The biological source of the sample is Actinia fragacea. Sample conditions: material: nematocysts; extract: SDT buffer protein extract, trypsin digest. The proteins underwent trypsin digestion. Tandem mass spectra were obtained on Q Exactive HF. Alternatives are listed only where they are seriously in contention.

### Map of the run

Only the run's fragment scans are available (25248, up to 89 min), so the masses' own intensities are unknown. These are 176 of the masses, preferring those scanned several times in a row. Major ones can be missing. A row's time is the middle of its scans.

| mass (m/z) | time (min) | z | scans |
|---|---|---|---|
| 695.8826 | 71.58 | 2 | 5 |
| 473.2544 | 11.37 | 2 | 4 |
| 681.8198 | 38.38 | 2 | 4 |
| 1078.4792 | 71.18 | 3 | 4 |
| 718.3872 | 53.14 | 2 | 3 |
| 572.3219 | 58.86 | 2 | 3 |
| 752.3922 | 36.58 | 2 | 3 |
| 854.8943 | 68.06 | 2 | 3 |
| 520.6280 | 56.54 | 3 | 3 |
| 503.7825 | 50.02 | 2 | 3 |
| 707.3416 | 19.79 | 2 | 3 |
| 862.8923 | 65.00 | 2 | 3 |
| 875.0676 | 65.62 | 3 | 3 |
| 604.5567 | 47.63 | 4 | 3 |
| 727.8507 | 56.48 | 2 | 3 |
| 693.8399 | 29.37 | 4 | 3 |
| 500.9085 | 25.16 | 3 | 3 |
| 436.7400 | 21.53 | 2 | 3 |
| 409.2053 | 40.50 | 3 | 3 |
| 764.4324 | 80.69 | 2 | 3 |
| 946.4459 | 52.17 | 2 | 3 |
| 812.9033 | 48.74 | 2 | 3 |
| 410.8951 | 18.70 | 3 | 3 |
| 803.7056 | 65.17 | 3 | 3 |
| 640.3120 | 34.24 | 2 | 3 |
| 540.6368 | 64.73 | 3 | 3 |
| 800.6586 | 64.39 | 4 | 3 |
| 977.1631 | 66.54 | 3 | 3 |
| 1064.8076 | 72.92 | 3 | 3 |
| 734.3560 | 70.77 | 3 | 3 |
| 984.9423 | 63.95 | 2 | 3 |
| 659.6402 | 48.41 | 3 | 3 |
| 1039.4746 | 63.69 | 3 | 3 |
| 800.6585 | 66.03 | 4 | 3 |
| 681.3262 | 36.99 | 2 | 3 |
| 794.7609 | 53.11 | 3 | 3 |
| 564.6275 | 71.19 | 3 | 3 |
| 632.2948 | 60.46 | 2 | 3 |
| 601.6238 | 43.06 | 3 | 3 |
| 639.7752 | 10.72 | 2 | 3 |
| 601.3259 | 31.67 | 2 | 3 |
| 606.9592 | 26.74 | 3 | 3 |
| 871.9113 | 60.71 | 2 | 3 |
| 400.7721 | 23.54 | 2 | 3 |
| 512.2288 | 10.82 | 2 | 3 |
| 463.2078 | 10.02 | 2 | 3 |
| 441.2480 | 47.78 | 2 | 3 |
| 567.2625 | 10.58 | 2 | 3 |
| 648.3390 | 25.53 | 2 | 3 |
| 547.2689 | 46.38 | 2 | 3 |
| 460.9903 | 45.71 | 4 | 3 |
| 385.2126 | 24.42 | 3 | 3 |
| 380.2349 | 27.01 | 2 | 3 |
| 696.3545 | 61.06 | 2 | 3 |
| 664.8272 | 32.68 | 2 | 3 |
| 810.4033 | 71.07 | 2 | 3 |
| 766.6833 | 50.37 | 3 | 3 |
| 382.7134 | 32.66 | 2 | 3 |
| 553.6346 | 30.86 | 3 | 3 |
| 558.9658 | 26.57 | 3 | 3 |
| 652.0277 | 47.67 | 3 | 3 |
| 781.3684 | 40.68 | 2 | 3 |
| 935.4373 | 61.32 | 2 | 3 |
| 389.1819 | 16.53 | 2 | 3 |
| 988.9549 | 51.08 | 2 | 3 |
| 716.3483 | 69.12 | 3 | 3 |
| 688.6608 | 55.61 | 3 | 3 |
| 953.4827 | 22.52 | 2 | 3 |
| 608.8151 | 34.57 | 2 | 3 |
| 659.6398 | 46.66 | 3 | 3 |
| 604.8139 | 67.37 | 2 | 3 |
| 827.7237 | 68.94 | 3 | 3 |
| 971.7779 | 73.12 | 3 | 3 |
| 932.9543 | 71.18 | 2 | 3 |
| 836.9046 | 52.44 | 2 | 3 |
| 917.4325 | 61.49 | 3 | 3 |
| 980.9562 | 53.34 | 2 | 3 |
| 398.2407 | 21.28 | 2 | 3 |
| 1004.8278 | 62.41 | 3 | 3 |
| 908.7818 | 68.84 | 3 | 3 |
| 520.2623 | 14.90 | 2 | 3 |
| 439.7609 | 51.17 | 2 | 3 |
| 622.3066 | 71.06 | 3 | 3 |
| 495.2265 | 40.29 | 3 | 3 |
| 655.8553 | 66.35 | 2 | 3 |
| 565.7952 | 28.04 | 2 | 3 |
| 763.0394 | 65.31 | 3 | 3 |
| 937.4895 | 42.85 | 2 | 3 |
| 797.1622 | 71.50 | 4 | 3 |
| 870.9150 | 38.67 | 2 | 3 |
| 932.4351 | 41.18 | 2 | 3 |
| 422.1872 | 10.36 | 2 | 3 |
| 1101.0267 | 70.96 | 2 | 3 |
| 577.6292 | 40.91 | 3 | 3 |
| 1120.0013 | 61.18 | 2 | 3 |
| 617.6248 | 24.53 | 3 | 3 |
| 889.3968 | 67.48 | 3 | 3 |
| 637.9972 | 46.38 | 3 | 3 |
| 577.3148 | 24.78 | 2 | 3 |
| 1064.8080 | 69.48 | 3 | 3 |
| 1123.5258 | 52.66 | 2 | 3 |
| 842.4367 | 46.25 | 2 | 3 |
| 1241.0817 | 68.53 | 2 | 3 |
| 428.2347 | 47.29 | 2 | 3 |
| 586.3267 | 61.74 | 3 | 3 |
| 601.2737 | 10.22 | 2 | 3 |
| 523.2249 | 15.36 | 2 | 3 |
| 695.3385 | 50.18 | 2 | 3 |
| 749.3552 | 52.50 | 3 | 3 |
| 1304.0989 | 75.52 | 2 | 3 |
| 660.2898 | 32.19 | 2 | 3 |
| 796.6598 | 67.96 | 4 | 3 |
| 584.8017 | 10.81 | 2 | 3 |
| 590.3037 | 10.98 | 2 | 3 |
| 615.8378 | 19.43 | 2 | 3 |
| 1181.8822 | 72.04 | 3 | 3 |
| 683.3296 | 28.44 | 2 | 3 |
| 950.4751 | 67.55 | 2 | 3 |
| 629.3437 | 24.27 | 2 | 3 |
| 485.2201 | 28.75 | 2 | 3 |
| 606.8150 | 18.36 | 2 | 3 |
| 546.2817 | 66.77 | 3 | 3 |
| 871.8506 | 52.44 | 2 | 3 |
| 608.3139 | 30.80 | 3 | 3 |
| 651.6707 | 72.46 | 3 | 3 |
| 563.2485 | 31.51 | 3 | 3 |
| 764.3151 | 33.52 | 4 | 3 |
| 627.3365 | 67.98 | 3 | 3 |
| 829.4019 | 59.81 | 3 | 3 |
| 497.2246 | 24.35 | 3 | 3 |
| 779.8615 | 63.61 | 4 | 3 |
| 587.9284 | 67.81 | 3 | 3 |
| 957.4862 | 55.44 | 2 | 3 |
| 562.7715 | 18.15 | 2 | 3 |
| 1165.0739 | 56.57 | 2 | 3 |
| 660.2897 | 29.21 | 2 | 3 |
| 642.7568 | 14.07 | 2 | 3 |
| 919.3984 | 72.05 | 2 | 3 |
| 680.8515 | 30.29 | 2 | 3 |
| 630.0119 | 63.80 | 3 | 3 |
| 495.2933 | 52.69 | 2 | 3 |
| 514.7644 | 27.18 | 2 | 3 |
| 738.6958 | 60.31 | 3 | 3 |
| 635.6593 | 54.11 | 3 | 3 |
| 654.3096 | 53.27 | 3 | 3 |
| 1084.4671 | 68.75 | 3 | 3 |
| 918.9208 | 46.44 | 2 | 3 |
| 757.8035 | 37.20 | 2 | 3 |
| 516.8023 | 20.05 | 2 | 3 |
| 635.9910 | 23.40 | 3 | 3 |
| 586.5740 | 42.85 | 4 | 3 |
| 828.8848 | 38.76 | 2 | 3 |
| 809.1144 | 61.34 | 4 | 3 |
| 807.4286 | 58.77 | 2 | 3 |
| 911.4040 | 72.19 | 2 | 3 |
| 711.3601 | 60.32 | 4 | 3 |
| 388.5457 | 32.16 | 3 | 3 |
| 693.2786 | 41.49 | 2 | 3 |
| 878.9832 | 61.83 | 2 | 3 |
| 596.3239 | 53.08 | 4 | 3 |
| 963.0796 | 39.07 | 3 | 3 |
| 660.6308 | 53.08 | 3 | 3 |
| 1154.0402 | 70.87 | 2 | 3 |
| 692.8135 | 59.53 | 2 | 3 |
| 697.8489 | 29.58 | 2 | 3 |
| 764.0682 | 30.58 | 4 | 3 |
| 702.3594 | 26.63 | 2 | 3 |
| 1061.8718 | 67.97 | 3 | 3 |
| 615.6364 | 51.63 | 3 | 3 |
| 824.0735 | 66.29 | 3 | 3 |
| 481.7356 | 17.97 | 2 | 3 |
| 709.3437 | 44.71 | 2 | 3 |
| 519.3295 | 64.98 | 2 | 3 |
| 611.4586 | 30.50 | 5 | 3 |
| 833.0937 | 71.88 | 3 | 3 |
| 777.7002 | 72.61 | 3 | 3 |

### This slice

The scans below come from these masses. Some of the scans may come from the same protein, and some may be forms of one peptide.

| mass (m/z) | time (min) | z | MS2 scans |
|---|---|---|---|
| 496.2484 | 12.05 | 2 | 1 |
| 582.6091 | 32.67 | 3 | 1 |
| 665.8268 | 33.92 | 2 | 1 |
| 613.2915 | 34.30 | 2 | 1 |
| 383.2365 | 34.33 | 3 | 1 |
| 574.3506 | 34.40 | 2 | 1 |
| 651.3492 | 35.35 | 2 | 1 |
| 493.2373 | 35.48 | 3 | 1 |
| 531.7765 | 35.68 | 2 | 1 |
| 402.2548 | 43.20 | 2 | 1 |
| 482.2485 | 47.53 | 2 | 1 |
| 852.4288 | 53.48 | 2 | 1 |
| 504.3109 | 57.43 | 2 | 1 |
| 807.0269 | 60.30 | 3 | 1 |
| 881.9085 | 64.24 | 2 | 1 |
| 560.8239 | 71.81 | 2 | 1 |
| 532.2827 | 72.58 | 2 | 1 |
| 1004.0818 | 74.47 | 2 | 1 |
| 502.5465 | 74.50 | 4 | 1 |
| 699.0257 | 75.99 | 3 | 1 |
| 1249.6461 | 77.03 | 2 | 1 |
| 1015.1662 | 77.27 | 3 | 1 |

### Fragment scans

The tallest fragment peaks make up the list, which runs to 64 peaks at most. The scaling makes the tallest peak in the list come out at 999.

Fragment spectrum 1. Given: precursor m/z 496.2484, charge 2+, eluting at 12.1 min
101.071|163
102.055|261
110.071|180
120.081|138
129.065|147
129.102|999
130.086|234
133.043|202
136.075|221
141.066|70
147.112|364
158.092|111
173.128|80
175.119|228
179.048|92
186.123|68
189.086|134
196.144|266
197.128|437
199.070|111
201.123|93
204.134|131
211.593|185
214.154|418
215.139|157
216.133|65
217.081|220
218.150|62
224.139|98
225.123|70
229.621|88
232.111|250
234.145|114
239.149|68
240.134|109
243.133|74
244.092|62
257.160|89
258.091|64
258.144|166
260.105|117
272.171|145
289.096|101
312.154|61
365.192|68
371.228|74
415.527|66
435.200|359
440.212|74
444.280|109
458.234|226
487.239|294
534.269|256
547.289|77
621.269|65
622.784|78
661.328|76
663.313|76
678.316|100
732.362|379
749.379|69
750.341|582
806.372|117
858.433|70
Best match: QISEVC(+57.02)QK [very high, 99%]
Fragment annotation: {"101.071": "a1", "102.055": "immonium E", "129.102": "y1-H2O", "130.086": "y1-NH3", "133.043": "immonium C(cam)", "147.112": "y1", "214.154": "a2", "224.139": "b2-H2O", "225.123": "b2-NH3", "257.160": "y2-H2O", "258.144": "y2-NH3", "312.154": "b3-NH3", "435.200": "y3", "440.212": "b4-H2O", "487.239": "precursor-H2O²⁺", "534.269": "y4", "663.313": "y5", "750.341": "y6"}

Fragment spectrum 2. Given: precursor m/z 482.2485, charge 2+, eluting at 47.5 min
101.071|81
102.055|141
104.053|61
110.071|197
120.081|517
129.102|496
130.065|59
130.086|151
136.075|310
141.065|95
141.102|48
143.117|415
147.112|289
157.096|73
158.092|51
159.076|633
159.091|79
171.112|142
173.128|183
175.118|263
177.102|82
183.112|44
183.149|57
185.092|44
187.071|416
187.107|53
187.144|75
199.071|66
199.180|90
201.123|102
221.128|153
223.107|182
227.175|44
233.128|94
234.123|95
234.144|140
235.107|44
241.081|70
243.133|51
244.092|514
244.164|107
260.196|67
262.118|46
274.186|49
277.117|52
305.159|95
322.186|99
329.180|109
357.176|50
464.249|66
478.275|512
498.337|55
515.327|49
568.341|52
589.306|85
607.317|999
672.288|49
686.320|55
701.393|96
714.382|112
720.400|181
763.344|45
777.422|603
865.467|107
Best match: DAGIEGVFR [very high, 99%]
Fragment annotation: {"102.055": "immonium E", "120.081": "immonium F", "129.102": "internal GV-CO", "143.117": "internal GI-CO", "157.096": "internal GV", "158.092": "y1-NH3", "159.076": "a2", "171.112": "internal GI", "175.118": "y1", "187.071": "b2", "243.133": "internal IE", "244.092": "b3", "305.159": "y2-NH3", "322.186": "y2", "329.180": "a4", "357.176": "b4", "478.275": "y4", "589.306": "y5-H2O", "607.317": "y5", "720.400": "y6", "777.422": "y7"}

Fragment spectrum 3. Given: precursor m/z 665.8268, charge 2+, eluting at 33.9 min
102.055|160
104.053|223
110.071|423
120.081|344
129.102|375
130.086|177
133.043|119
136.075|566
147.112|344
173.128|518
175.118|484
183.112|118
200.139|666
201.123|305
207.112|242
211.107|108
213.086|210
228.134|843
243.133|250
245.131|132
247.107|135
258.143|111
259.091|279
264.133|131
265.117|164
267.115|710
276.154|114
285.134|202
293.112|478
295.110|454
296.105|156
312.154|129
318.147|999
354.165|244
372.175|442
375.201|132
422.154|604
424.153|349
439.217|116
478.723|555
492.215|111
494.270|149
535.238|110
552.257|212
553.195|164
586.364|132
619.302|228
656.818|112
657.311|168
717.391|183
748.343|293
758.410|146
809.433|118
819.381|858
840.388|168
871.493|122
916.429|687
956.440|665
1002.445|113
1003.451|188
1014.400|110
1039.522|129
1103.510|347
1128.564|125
Best match: NLFHAESELDR [high, 85%]; else none of these [very low, 15%]
Fragment annotation: {"102.055": "immonium E", "110.071": "immonium H", "120.081": "immonium F", "175.118": "y1", "200.139": "a2", "211.107": "b2-NH3", "228.134": "b2", "375.201": "b3", "478.723": "y8²⁺", "552.257": "y9²⁺", "619.302": "y5", "656.818": "precursor-H2O²⁺", "657.311": "precursor-NH3²⁺", "748.343": "y6", "819.381": "y7", "956.440": "y8", "1103.510": "y9"}

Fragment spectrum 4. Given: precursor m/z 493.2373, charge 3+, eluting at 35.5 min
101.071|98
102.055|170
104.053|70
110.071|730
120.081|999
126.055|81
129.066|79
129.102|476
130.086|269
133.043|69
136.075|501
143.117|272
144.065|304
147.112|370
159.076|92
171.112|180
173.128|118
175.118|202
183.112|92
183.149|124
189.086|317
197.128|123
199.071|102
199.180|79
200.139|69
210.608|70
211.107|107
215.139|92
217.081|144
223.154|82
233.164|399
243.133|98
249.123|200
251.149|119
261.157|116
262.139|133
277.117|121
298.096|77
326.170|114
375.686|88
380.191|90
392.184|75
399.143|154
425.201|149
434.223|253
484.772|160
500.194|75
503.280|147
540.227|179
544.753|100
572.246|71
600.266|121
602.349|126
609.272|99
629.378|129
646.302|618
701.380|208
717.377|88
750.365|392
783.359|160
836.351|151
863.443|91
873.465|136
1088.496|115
Best match: IFESAFHPDTGEK [very high, 99%]
Fragment annotation: {"102.055": "immonium E", "110.071": "immonium H", "120.081": "immonium F", "129.102": "y1-H2O", "130.086": "y1-NH3", "147.112": "y1", "233.164": "a2", "261.157": "b2", "392.184": "y7²⁺", "434.223": "y4", "500.194": "internal PDTGE", "544.753": "y10²⁺", "600.266": "y11-H2O²⁺", "609.272": "y11²⁺", "646.302": "y6", "783.359": "y7", "1088.496": "y10"}

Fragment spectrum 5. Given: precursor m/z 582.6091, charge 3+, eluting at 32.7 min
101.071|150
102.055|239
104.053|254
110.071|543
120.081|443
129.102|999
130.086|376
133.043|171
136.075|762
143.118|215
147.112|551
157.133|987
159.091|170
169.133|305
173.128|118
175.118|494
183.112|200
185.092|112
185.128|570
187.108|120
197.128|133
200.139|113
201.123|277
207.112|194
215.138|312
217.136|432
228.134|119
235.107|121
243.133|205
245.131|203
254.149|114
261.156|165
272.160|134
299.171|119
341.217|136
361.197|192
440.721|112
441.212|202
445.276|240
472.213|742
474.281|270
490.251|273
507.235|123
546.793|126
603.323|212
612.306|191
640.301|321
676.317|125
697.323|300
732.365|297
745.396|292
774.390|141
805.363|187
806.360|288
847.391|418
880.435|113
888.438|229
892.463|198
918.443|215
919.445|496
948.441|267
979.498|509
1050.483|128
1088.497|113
Best match: RGEEPAGTTDEEIWR [very high, 99%]
Fragment annotation: {"102.055": "immonium E", "159.091": "immonium W", "175.118": "y1", "361.197": "y2", "441.212": "b9-H2O²⁺", "472.213": "b4", "474.281": "y3", "603.323": "y4", "612.306": "a6", "640.301": "b6", "697.323": "b7", "732.365": "y5", "847.391": "y6", "948.441": "y7", "1088.497": "y9-H2O"}
Probably co-isolated: ALSFYHGQIK, charge 2, m/z 582.32; its peaks: y1 147.112, b2 185.128, b3 272.160, y4 445.276, y6 745.396, y7 892.463, y8 979.498

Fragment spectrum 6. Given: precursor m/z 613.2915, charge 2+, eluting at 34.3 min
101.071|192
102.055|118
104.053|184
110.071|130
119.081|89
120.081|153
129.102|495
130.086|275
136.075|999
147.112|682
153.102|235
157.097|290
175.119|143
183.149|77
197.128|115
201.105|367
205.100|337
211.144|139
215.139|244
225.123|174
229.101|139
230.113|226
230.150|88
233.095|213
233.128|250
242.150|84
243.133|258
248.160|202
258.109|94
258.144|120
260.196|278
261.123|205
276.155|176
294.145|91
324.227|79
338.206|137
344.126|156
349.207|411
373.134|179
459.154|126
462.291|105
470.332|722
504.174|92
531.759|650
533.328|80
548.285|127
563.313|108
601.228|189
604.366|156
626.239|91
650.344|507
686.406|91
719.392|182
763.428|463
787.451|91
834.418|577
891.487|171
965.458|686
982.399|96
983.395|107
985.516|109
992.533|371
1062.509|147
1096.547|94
Best match: YPMDN(+0.98)AAITTK [very high, 99%]
Fragment annotation: {"104.053": "immonium M", "129.102": "y1-H2O", "130.086": "y1-NH3", "136.075": "immonium Y", "147.112": "y1", "230.150": "y2-H2O", "233.128": "a2", "248.160": "y2", "258.109": "internal N(+0.98)AA", "261.123": "b2", "344.126": "internal PMD", "349.207": "y3", "373.134": "internal DN(+0.98)AA", "459.154": "internal PMDN(+0.98)", "462.291": "y4", "531.759": "y10²⁺", "533.328": "y5", "601.228": "internal PMDN(+0.98)AA", "604.366": "y6", "719.392": "y7", "834.418": "y8", "965.458": "y9", "1062.509": "y10"}

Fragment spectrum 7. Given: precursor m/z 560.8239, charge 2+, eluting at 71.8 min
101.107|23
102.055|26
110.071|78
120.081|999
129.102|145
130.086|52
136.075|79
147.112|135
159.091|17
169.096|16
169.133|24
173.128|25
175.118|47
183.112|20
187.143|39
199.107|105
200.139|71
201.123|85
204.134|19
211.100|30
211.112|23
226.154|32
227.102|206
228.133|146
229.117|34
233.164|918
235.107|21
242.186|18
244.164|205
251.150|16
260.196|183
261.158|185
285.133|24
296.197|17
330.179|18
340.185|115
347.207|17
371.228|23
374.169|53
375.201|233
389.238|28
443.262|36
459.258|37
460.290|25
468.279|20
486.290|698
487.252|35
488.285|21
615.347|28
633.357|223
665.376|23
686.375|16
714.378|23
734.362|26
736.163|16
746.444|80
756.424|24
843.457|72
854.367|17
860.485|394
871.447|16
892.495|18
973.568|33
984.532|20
Best match: FINLFPEIK [very high, 99%]
Fragment annotation: {"101.107": "immonium K", "102.055": "immonium E", "120.081": "immonium F", "129.102": "y1-H2O", "130.086": "y1-NH3", "147.112": "y1", "199.107": "internal PE-CO", "200.139": "internal IN-CO", "227.102": "internal PE", "228.133": "internal IN", "233.164": "a2", "242.186": "y2-H2O", "260.196": "y2", "261.158": "b2", "340.185": "internal PEI", "347.207": "a3", "371.228": "y3-H2O", "374.169": "internal FPE", "375.201": "b3", "389.238": "y3", "460.290": "a4", "468.279": "y4-H2O", "486.290": "y4", "487.252": "internal LFPE", "488.285": "b4", "615.347": "y5-H2O", "633.357": "y5", "746.444": "y6", "860.485": "y7", "973.568": "y8"}

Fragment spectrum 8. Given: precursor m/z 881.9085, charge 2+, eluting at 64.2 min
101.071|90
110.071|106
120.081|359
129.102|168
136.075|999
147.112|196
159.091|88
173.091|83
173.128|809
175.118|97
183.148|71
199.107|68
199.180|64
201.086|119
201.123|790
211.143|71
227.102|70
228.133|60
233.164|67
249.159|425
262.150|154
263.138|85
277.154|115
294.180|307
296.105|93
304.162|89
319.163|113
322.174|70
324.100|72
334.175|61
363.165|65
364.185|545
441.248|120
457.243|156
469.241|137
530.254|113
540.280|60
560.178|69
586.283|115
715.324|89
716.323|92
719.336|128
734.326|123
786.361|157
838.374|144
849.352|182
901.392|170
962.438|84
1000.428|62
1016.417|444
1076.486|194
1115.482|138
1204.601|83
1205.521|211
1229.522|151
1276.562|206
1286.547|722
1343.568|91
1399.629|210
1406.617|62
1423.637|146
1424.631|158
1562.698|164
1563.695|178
Best match: EPIFAENLDELDDSR [very high, 99%]
Fragment annotation: {"120.081": "immonium F", "175.118": "y1", "199.107": "a2", "227.102": "b2", "262.150": "y2", "322.174": "b3-H2O", "469.241": "b4-H2O", "540.280": "b5-H2O", "716.323": "y6-H2O", "734.326": "y6", "849.352": "y7", "962.438": "y8", "1076.486": "y9", "1205.521": "y10", "1276.562": "y11", "1423.637": "y12", "1424.631": "y12 iso1"}

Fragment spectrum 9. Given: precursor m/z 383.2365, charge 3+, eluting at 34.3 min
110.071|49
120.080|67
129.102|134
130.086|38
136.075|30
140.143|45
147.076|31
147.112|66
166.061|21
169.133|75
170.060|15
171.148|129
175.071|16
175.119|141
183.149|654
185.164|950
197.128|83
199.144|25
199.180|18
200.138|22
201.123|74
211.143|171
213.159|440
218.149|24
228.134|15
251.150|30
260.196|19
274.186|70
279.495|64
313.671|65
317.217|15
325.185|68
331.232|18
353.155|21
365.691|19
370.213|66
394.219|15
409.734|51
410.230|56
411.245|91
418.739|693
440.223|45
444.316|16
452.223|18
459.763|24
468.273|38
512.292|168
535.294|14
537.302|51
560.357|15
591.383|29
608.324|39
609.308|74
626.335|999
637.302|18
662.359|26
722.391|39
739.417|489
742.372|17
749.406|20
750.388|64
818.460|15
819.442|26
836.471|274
Best match: LVVPINTHVR [very high, 99%]
Fragment annotation: {"110.071": "immonium H", "169.133": "internal VP-CO", "171.148": "internal VV-CO", "175.119": "y1", "183.149": "internal PI-CO", "185.164": "a2", "197.128": "internal VP", "199.144": "internal VV", "200.138": "internal IN-CO", "211.143": "internal PI", "213.159": "b2", "228.134": "internal IN", "274.186": "y2", "279.495": "y7³⁺", "313.671": "y5²⁺", "325.185": "internal PIN", "353.155": "internal NTH", "370.213": "y6²⁺", "394.219": "y3-NH3", "409.734": "y7-H2O²⁺", "410.230": "y7-NH3²⁺", "411.245": "y3", "418.739": "y7²⁺", "452.223": "internal NTHV", "459.763": "y8-NH3²⁺", "468.273": "y8²⁺", "512.292": "y4", "608.324": "y5-H2O", "609.308": "y5-NH3", "626.335": "y5", "662.359": "internal PINTHV", "722.391": "y6-NH3", "739.417": "y6", "818.460": "y7-H2O", "819.442": "y7-NH3", "836.471": "y7"}

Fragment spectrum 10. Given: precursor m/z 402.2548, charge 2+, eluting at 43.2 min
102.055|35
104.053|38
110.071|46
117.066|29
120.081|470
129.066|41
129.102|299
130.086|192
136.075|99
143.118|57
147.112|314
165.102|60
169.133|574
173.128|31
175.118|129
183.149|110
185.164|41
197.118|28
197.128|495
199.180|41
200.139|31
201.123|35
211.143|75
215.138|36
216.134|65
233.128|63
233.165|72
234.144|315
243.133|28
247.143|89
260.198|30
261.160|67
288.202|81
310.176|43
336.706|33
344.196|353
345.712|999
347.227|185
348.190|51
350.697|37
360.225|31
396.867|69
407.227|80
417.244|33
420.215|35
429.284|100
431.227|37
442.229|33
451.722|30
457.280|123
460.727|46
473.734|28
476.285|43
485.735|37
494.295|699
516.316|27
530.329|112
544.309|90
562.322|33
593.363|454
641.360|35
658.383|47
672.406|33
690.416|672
Best match: IPVFLSK [very high, 99%]
Fragment annotation: {"120.081": "immonium F", "129.102": "y1-H2O", "130.086": "y1-NH3", "147.112": "y1", "169.133": "internal PV-CO", "173.128": "internal LS-CO", "183.149": "a2", "197.128": "internal PV", "201.123": "internal LS", "211.143": "b2", "216.134": "y2-H2O", "233.165": "internal FL-CO", "234.144": "y2", "247.143": "internal VF", "261.160": "internal FL", "336.706": "y6-H2O²⁺", "344.196": "internal PVF", "345.712": "y6²⁺", "347.227": "y3", "348.190": "internal FLS", "360.225": "internal VFL", "429.284": "a4", "457.280": "b4", "476.285": "y4-H2O", "494.295": "y4", "544.309": "internal PVFLS", "593.363": "y5", "672.406": "y6-H2O", "690.416": "y6"}

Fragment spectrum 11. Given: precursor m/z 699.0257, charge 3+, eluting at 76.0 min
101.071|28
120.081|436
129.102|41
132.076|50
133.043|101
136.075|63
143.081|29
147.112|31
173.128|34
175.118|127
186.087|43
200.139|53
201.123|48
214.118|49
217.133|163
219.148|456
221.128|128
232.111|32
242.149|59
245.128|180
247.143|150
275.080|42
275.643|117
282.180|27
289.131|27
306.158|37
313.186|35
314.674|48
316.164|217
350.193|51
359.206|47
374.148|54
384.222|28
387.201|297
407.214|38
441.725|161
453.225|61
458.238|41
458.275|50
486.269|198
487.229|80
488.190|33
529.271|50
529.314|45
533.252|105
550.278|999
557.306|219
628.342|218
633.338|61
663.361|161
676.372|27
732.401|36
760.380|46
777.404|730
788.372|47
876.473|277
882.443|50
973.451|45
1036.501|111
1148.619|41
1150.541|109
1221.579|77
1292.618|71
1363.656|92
Best match: FVPFAAVAAANC(+57.02)VNIPFMR [very high, 99%]
Fragment annotation: {"120.081": "immonium F", "133.043": "immonium C(cam)", "143.081": "internal AA", "175.118": "y1", "186.087": "internal AN", "214.118": "internal VN", "217.133": "internal PF-CO", "219.148": "a2", "242.149": "internal AAV", "245.128": "internal PF", "247.143": "b2", "275.080": "internal NC(+57.02)", "275.643": "y4²⁺", "289.131": "y2-NH3", "306.158": "y2", "313.186": "internal AAVA", "316.164": "internal PFA", "374.148": "internal NC(+57.02)V", "387.201": "internal PFAA", "453.225": "y3", "486.269": "internal PFAAV", "487.229": "internal C(+57.02)VNI", "488.190": "internal NC(+57.02)VN", "533.252": "y4-NH3", "550.278": "y4", "557.306": "internal PFAAVA", "633.338": "b6", "663.361": "y5", "732.401": "b7", "760.380": "y6-NH3", "777.404": "y6", "876.473": "y7", "1036.501": "y8", "1150.541": "y9", "1221.579": "y10", "1292.618": "y11", "1363.656": "y12"}

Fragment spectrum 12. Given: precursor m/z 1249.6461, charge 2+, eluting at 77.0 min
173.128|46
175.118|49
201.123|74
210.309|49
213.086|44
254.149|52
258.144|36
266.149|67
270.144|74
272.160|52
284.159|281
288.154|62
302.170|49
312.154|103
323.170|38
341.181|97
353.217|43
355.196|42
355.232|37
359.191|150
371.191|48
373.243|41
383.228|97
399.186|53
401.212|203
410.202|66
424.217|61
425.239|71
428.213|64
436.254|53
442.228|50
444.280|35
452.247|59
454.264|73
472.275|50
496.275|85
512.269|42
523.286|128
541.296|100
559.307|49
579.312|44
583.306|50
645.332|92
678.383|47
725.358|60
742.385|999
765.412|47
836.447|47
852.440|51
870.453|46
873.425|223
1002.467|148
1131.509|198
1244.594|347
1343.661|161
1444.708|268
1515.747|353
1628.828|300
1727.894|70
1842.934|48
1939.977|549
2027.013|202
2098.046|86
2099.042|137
Best match: LSTVASPDVLATVLEEMPPFPER [very high, 99%]
Fragment annotation: {"173.128": "a2", "175.118": "y1", "201.123": "b2", "213.086": "internal PD", "254.149": "internal TVA-H2O", "258.144": "internal VAS", "270.144": "internal STV-H2O", "272.160": "internal TVA", "284.159": "b3-H2O", "288.154": "internal STV", "302.170": "b3", "312.154": "internal PDV", "355.196": "internal VASP", "359.191": "internal STVA", "383.228": "b4-H2O", "399.186": "internal SPDV", "401.212": "y3", "425.239": "internal PDVL", "444.280": "a5", "454.264": "b5-H2O", "472.275": "b5", "496.275": "internal PDVLA", "541.296": "b6-H2O", "559.307": "b6", "645.332": "y5", "725.358": "y6-NH3", "742.385": "y6", "852.440": "b9-H2O", "870.453": "b9", "873.425": "y7", "1002.467": "y8", "1131.509": "y9", "1244.594": "y10", "1343.661": "y11", "1444.708": "y12", "1515.747": "y13", "1628.828": "y14", "1727.894": "y15", "1842.934": "y16", "1939.977": "y17", "2027.013": "y18"}

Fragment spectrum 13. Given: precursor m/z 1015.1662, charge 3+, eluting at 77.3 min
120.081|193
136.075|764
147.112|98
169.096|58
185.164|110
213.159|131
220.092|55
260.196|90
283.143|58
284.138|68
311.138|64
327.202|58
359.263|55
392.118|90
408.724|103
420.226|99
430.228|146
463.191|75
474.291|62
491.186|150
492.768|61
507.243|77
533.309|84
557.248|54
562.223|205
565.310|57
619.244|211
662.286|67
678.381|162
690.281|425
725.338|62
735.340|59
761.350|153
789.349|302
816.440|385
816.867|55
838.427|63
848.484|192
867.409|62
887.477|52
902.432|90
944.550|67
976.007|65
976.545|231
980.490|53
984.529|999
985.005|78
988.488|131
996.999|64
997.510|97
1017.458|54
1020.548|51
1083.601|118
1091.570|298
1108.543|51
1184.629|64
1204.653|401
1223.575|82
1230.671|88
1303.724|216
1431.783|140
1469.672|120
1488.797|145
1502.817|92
Best match: IVTSSYTDLQDYTYYFVPAPWLC(+57.02)IK [very high, 99%]
Fragment annotation: {"120.081": "immonium F", "136.075": "immonium Y", "147.112": "y1", "169.096": "internal PA", "185.164": "a2", "213.159": "b2", "260.196": "y2", "283.143": "internal YF-CO", "284.138": "internal PW", "311.138": "internal YF", "408.724": "y6²⁺", "420.226": "y3", "492.768": "y8²⁺", "533.309": "y4", "557.248": "internal PWLC(+57.02)", "565.310": "internal PAPWL", "725.338": "internal PAPWLC(+57.02)", "816.440": "y6", "867.409": "b8", "887.477": "y7", "980.490": "b9", "984.529": "y8", "1083.601": "y9", "1108.543": "b10", "1223.575": "b11", "1230.671": "y10", "1469.672": "b13-H2O"}

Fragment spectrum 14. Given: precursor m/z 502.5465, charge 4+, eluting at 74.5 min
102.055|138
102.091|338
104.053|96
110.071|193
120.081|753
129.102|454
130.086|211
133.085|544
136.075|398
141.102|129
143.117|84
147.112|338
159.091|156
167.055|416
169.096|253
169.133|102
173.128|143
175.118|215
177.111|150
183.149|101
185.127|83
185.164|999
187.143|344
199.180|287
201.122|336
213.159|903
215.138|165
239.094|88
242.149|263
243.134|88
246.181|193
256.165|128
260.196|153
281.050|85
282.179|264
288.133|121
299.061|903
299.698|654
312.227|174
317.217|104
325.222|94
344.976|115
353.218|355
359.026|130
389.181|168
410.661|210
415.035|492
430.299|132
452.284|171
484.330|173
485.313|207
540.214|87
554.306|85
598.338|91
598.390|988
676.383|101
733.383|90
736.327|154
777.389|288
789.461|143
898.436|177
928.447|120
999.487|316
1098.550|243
Best match: VLVTGADVLHSFAVPALAVK [high, 90%]
Fragment annotation: {"110.071": "immonium H", "120.081": "immonium F", "129.102": "y1-H2O", "130.086": "y1-NH3", "147.112": "y1", "185.164": "a2", "213.159": "b2", "246.181": "y2", "256.165": "internal ALA", "282.179": "internal PAL", "299.698": "y6²⁺", "312.227": "b3", "317.217": "y3", "353.218": "internal PALA", "430.299": "y4", "452.284": "b5-H2O", "598.390": "y6"}

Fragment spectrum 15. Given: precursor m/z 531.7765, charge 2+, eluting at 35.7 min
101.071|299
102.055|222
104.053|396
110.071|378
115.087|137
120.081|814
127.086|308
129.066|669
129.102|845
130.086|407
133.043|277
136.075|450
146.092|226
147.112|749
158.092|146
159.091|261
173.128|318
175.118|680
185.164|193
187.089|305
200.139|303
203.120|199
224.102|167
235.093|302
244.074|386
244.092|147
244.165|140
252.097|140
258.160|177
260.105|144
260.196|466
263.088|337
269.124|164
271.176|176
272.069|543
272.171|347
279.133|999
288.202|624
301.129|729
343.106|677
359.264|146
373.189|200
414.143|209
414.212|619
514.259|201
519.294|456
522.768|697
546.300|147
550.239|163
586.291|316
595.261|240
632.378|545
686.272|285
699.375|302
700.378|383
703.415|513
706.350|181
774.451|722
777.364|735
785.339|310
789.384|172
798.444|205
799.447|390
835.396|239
Best match: QC(+57.02)AALC(+57.02)VLK [very high, 99%]
Fragment annotation: {"101.071": "a1", "129.102": "y1-H2O", "130.086": "y1-NH3", "133.043": "immonium C(cam)", "147.112": "y1", "260.196": "y2", "272.069": "b2-NH3", "343.106": "b3-NH3", "359.264": "y3", "373.189": "internal LC(+57.02)V", "414.143": "b4-NH3", "519.294": "y4", "522.768": "precursor-H2O²⁺", "632.378": "y5", "686.272": "b6-H2O", "703.415": "y6", "774.451": "y7", "785.339": "b7-H2O"}

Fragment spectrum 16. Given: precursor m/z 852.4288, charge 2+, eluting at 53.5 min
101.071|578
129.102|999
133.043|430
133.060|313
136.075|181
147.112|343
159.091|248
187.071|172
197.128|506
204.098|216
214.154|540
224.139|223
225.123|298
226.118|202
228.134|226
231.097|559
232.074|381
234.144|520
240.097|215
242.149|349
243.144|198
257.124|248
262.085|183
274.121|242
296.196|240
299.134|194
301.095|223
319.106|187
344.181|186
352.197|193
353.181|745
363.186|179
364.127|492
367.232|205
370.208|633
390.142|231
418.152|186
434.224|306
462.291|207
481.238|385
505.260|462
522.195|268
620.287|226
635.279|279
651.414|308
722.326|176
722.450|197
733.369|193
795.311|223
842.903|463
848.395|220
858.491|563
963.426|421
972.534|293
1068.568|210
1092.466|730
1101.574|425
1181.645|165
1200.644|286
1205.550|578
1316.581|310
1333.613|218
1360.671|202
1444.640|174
Best match: TELC(+57.02)VENPEGLTLTK [high, 90%]
Fragment annotation: {"129.102": "y1-H2O", "133.043": "immonium C(cam)", "147.112": "y1", "231.097": "b2", "344.181": "b3", "462.291": "y4", "858.491": "y8", "972.534": "y9", "1101.574": "y10", "1200.644": "y11", "1360.671": "y12"}
Probably co-isolated: QLQQLEDDLDAAESK, charge 2, m/z 851.91; its peaks: y2 234.144, b2 242.149, y3 363.186, b3 370.208, y4 434.224, y5 505.260, y6 620.287, y7 733.369, y8 848.395, y9 963.426, y10 1092.466, y11 1205.550, y12 1333.613

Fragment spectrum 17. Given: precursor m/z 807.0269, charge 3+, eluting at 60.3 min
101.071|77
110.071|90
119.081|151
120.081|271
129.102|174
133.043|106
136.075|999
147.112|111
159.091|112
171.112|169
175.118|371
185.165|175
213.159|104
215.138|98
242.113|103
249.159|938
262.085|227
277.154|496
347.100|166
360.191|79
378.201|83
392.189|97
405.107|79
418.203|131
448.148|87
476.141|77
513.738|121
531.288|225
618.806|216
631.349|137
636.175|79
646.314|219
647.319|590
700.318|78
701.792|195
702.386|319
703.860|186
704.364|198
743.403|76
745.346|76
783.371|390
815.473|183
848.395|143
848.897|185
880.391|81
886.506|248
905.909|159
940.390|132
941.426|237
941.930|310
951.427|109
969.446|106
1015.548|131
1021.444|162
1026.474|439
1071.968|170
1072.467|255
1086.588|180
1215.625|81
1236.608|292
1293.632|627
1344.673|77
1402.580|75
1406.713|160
Best match: YLTC(+57.02)ADC(+57.02)EIGPIGWHDIQDR [high, 90%]
Fragment annotation: {"101.071": "immonium Q", "110.071": "immonium H", "133.043": "immonium C(cam)", "136.075": "immonium Y", "159.091": "immonium W", "171.112": "internal IG", "175.118": "y1", "215.138": "internal LT", "249.159": "a2", "262.085": "internal TC(+57.02)", "277.154": "b2", "347.100": "internal C(+57.02)AD", "360.191": "b3-H2O", "378.201": "b3", "392.189": "y6²⁺", "405.107": "internal DC(+57.02)E", "418.203": "y3", "448.148": "internal TC(+57.02)AD", "476.141": "internal ADC(+57.02)E", "513.738": "y8²⁺", "531.288": "y4", "618.806": "y10²⁺", "646.314": "y5", "647.319": "y11²⁺", "703.860": "y12²⁺", "704.364": "y12²⁺ iso1", "783.371": "y6", "848.395": "y14²⁺", "848.897": "y14²⁺ iso1", "905.909": "y15²⁺", "941.426": "y16²⁺", "941.930": "y16²⁺ iso1", "969.446": "y7", "1021.444": "y17²⁺", "1026.474": "y8", "1071.968": "y18²⁺", "1072.467": "y18²⁺ iso1", "1236.608": "y10", "1293.632": "y11", "1406.713": "y12"}

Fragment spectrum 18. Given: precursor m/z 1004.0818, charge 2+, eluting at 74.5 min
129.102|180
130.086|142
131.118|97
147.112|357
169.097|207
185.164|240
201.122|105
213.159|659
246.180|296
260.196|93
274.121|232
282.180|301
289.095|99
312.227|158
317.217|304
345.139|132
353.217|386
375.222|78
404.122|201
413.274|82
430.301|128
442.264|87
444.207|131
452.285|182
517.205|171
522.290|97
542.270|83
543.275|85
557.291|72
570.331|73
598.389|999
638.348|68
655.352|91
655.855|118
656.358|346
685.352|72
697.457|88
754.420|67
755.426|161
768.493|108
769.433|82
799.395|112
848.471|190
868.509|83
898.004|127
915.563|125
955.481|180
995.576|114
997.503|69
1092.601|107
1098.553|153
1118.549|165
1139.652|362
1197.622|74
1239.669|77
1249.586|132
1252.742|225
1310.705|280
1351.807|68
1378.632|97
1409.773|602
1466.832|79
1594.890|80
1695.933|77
The same neutral mass as scan 14, in a different charge state and at about the same time. Recurring here: that scan's b2, b3, y1, y2, y3, y4 and y6.
Best match: VLVTGADVLHSFAVPALAVK [very high, 99%]
Fragment annotation: {"129.102": "y1-H2O", "130.086": "y1-NH3", "147.112": "y1", "169.097": "internal PA", "185.164": "a2", "201.122": "internal VT", "213.159": "b2", "246.180": "y2", "282.180": "internal PAL", "312.227": "b3", "317.217": "y3", "345.139": "internal TGAD", "353.217": "internal PALA", "413.274": "b4", "430.301": "y4", "452.285": "b5-H2O", "570.331": "y11²⁺", "598.389": "y6", "638.348": "b7-H2O", "655.855": "b13²⁺", "656.358": "b7", "697.457": "y7", "755.426": "b8", "768.493": "y8", "769.433": "y15²⁺", "848.471": "y17²⁺", "868.509": "b9", "898.004": "y18²⁺", "915.563": "y9", "995.576": "precursor-NH3²⁺", "1092.601": "b11", "1139.652": "y11", "1239.669": "b12", "1252.742": "y12", "1310.705": "b13", "1351.807": "y13", "1409.773": "b14", "1466.832": "y14", "1594.890": "y16", "1695.933": "y17"}
Probably co-isolated: IC(+57.02)QDLEMYGVNYFDIK, charge 2, m/z 1004.46; its peaks: y2 260.196, b2 274.121, y3 375.222, b4 517.205, y4 522.290, y5 685.352, y6 799.395, y8 955.481, y9 1118.549, y10 1249.586, y11 1378.632

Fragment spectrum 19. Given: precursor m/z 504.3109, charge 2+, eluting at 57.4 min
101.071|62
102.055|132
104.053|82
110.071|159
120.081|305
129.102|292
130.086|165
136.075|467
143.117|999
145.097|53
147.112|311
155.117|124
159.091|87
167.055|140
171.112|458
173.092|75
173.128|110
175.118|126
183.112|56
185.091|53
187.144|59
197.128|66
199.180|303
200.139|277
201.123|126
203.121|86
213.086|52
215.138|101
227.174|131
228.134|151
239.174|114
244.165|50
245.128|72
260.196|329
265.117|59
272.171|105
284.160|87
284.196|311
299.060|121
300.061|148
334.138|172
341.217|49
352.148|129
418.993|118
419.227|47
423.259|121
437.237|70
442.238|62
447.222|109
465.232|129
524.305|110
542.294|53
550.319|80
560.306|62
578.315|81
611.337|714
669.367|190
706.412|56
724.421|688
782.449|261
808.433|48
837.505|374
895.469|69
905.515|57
Best match: GLLLSTYIK [very high, 99%]
Fragment annotation: {"129.102": "y1-H2O", "130.086": "y1-NH3", "136.075": "immonium Y", "143.117": "a2", "147.112": "y1", "171.112": "b2", "173.128": "internal LS-CO", "183.112": "internal LS-H2O", "199.180": "internal LL-CO", "201.123": "internal LS", "227.174": "internal LL", "260.196": "y2", "265.117": "internal TY", "284.196": "b3", "334.138": "internal STY-H2O", "352.148": "internal STY", "423.259": "y3", "465.232": "internal LSTY", "524.305": "y4", "611.337": "y5", "706.412": "y6-H2O", "724.421": "y6", "837.505": "y7"}

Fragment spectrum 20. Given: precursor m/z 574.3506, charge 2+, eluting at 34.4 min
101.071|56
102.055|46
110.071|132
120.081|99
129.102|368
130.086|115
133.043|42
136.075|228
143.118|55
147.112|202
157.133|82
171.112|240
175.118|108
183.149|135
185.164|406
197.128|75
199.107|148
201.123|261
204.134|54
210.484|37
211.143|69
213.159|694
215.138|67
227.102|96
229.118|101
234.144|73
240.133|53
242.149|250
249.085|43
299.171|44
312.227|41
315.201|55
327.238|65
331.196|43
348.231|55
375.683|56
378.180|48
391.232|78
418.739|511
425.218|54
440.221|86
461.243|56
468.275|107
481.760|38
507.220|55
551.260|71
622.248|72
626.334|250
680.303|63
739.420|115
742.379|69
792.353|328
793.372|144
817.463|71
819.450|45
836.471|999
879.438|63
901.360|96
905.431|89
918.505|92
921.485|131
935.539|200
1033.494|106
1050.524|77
The same neutral mass as scan 9, at another charge and at about the same time. Shared peaks include scan 9's b2, y1, y5, y6, y7, y7²⁺ and y8²⁺.
Best match: LVVPINTHVR [very high, 99%]
Fragment annotation: {"110.071": "immonium H", "175.118": "y1", "183.149": "internal PI-CO", "185.164": "a2", "197.128": "internal VP", "211.143": "internal PI", "213.159": "b2", "312.227": "b3", "418.739": "y7²⁺", "468.275": "y8²⁺", "626.334": "y5", "739.420": "y6", "819.450": "y7-NH3", "836.471": "y7", "918.505": "y8-NH3", "935.539": "y8"}

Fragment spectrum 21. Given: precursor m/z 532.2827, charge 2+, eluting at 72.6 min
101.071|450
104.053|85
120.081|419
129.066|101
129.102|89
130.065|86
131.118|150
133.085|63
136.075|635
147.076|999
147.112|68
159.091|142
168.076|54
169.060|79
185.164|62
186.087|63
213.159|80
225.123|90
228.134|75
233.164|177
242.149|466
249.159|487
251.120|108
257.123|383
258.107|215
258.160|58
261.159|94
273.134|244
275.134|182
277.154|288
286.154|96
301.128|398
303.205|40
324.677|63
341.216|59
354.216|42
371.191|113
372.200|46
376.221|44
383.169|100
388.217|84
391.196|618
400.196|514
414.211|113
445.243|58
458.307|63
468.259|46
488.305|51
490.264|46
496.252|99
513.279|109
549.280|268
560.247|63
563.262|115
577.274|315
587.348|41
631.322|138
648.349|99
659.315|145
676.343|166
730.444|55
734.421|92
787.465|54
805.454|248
Best match: YINWVLQGA [very high, 99%]
Fragment annotation: {"101.071": "immonium Q", "129.066": "y2-H2O", "136.075": "immonium Y", "147.076": "y2", "159.091": "immonium W", "185.164": "internal VL-CO", "186.087": "internal QG", "213.159": "internal VL", "228.134": "internal IN", "242.149": "internal LQ", "249.159": "a2", "257.123": "y3-H2O", "258.107": "y3-NH3", "258.160": "internal WV-CO", "273.134": "internal NW-CO", "275.134": "y3", "277.154": "b2", "286.154": "internal WV", "301.128": "internal NW", "341.216": "internal VLQ", "371.191": "y4-NH3", "388.217": "y4", "391.196": "b3", "400.196": "internal NWV", "414.211": "internal INW", "513.279": "internal INWV", "549.280": "a4", "560.247": "b4-NH3", "577.274": "b4", "648.349": "a5", "659.315": "b5-NH3", "676.343": "b5"}

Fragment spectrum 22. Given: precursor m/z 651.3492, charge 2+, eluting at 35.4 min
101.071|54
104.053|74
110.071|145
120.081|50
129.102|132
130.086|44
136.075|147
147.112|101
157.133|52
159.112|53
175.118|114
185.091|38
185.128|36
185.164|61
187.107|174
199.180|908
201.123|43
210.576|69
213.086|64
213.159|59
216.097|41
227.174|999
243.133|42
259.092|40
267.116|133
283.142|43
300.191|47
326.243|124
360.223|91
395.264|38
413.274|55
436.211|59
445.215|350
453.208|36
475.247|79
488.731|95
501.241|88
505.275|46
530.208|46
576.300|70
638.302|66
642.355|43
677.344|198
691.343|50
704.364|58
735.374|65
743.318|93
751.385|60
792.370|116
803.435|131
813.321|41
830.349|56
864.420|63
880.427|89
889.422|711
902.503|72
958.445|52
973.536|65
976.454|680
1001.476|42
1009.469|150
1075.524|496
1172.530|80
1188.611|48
Best match: LLVSPDTTDNVK [very high, 99%]
Fragment annotation: {"129.102": "y1-H2O", "130.086": "y1-NH3", "147.112": "y1", "159.112": "internal VS-CO", "185.091": "internal SP", "185.164": "internal LV-CO", "187.107": "internal VS", "199.180": "a2", "213.086": "internal PD", "213.159": "internal LV", "227.174": "b2", "300.191": "internal LVS", "326.243": "b3", "360.223": "y3", "395.264": "b4-H2O", "413.274": "b4", "436.211": "y8-H2O²⁺", "445.215": "y8²⁺", "475.247": "y4", "488.731": "y9²⁺", "530.208": "internal PDTTD", "576.300": "y5", "677.344": "y6", "792.370": "y7", "889.422": "y8", "958.445": "y9-H2O", "976.454": "y9", "1075.524": "y10", "1188.611": "y11"}
Probably co-isolated: MYEELYYHR, charge 2, m/z 652.29; its peaks: y1 175.118, y4 638.302, y5 751.385, y6 880.427, y7 1009.469, y8 1172.530

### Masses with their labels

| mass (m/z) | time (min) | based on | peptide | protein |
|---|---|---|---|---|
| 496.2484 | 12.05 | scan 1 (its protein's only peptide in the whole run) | QISEVC(+57.02)QK | Serine/threonine-protein phosphatase 2A activator (A0A6P8HQU3) (rests on one peptide) |
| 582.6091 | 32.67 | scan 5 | RGEEPAGTTDEEIWR | Sidoreflexin (A0A6P8IP94) |
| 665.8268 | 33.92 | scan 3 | NLFHAESELDR | Sidoreflexin (A0A6P8IP94) |
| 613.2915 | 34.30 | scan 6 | YPMDN(+0.98)AAITTK | AP-2 complex subunit alpha (A0A6P8IMR0) |
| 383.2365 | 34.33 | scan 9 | LVVPINTHVR | COX2 |
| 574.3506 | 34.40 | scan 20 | LVVPINTHVR | COX2 |
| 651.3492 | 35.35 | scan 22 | LLVSPDTTDNVK | AP-2 complex subunit alpha (A0A6P8IMR0) |
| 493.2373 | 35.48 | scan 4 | IFESAFHPDTGEK | Sidoreflexin (A0A6P8IP94) |
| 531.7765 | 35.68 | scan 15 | QC(+57.02)AALC(+57.02)VLK | AP-2 complex subunit alpha (A0A6P8IMR0) |
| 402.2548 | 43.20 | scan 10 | IPVFLSK | AP-2 complex subunit alpha (A0A6P8IMR0) |
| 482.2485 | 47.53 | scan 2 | DAGIEGVFR | xanthine dehydrogenase (A0A6P8J3E6) |
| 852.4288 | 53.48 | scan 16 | TELC(+57.02)VENPEGLTLTK | Guanine nucleotide exchange factor MSS4 (A0A6P8IA16) |
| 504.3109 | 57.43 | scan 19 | GLLLSTYIK | AP-2 complex subunit alpha (A0A6P8IMR0) |
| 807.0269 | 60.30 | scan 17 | YLTC(+57.02)ADC(+57.02)EIGPIGWHDIQDR | Guanine nucleotide exchange factor MSS4 (A0A6P8IA16) |
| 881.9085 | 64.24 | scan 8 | EPIFAENLDELDDSR | Tubulin gamma chain (A0A6P8HNS0) |
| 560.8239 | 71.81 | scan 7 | FINLFPEIK | AP-2 complex subunit alpha (A0A6P8IMR0) |
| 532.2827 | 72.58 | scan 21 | YINWVLQGA | COX2 |
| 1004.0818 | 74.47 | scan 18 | VLVTGADVLHSFAVPALAVK | COX2 |
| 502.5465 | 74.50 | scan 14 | VLVTGADVLHSFAVPALAVK | COX2 |
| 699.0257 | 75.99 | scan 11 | FVPFAAVAAANC(+57.02)VNIPFMR | Sidoreflexin (A0A6P8IP94) |
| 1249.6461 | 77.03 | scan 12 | LSTVASPDVLATVLEEMPPFPER | AP-2 complex subunit alpha (A0A6P8IMR0) |
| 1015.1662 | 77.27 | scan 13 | IVTSSYTDLQDYTYYFVPAPWLC(+57.02)IK | AP-2 complex subunit alpha (A0A6P8IMR0) |

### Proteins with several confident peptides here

- Scans 3, 4, 5 and 11: 4 peptides of Sidoreflexin (LOC116303455, A0A6P8IP94, Actinia tenebrosa). These scans cover residues 38-48, 58-72, 76-88 and 181-199 of its 325 residues.
- Scans 6, 7, 10, 12, 13, 15, 19 and 22: 8 peptides of AP-2 complex subunit alpha (LOC116302853, A0A6P8IMR0, Actinia tenebrosa). These scans cover residues 153-173, 235-259, 538-555, 585-607, 821-827 and 861-871 of its 941 residues.
- Scans 9, 14, 18, 20 and 21: 3 peptides of Cytochrome c oxidase subunit 2 (COX2, A0A5J6CZD4, Actinia tenebrosa). These scans cover residues 161-190 and 238-246 of its 246 residues.
- Scans 16 and 17: 2 peptides of Guanine nucleotide exchange factor MSS4 (LOC116297844, A0A6P8IA16, Actinia tenebrosa). These scans cover residues 68-82 and 106-125 of its 138 residues.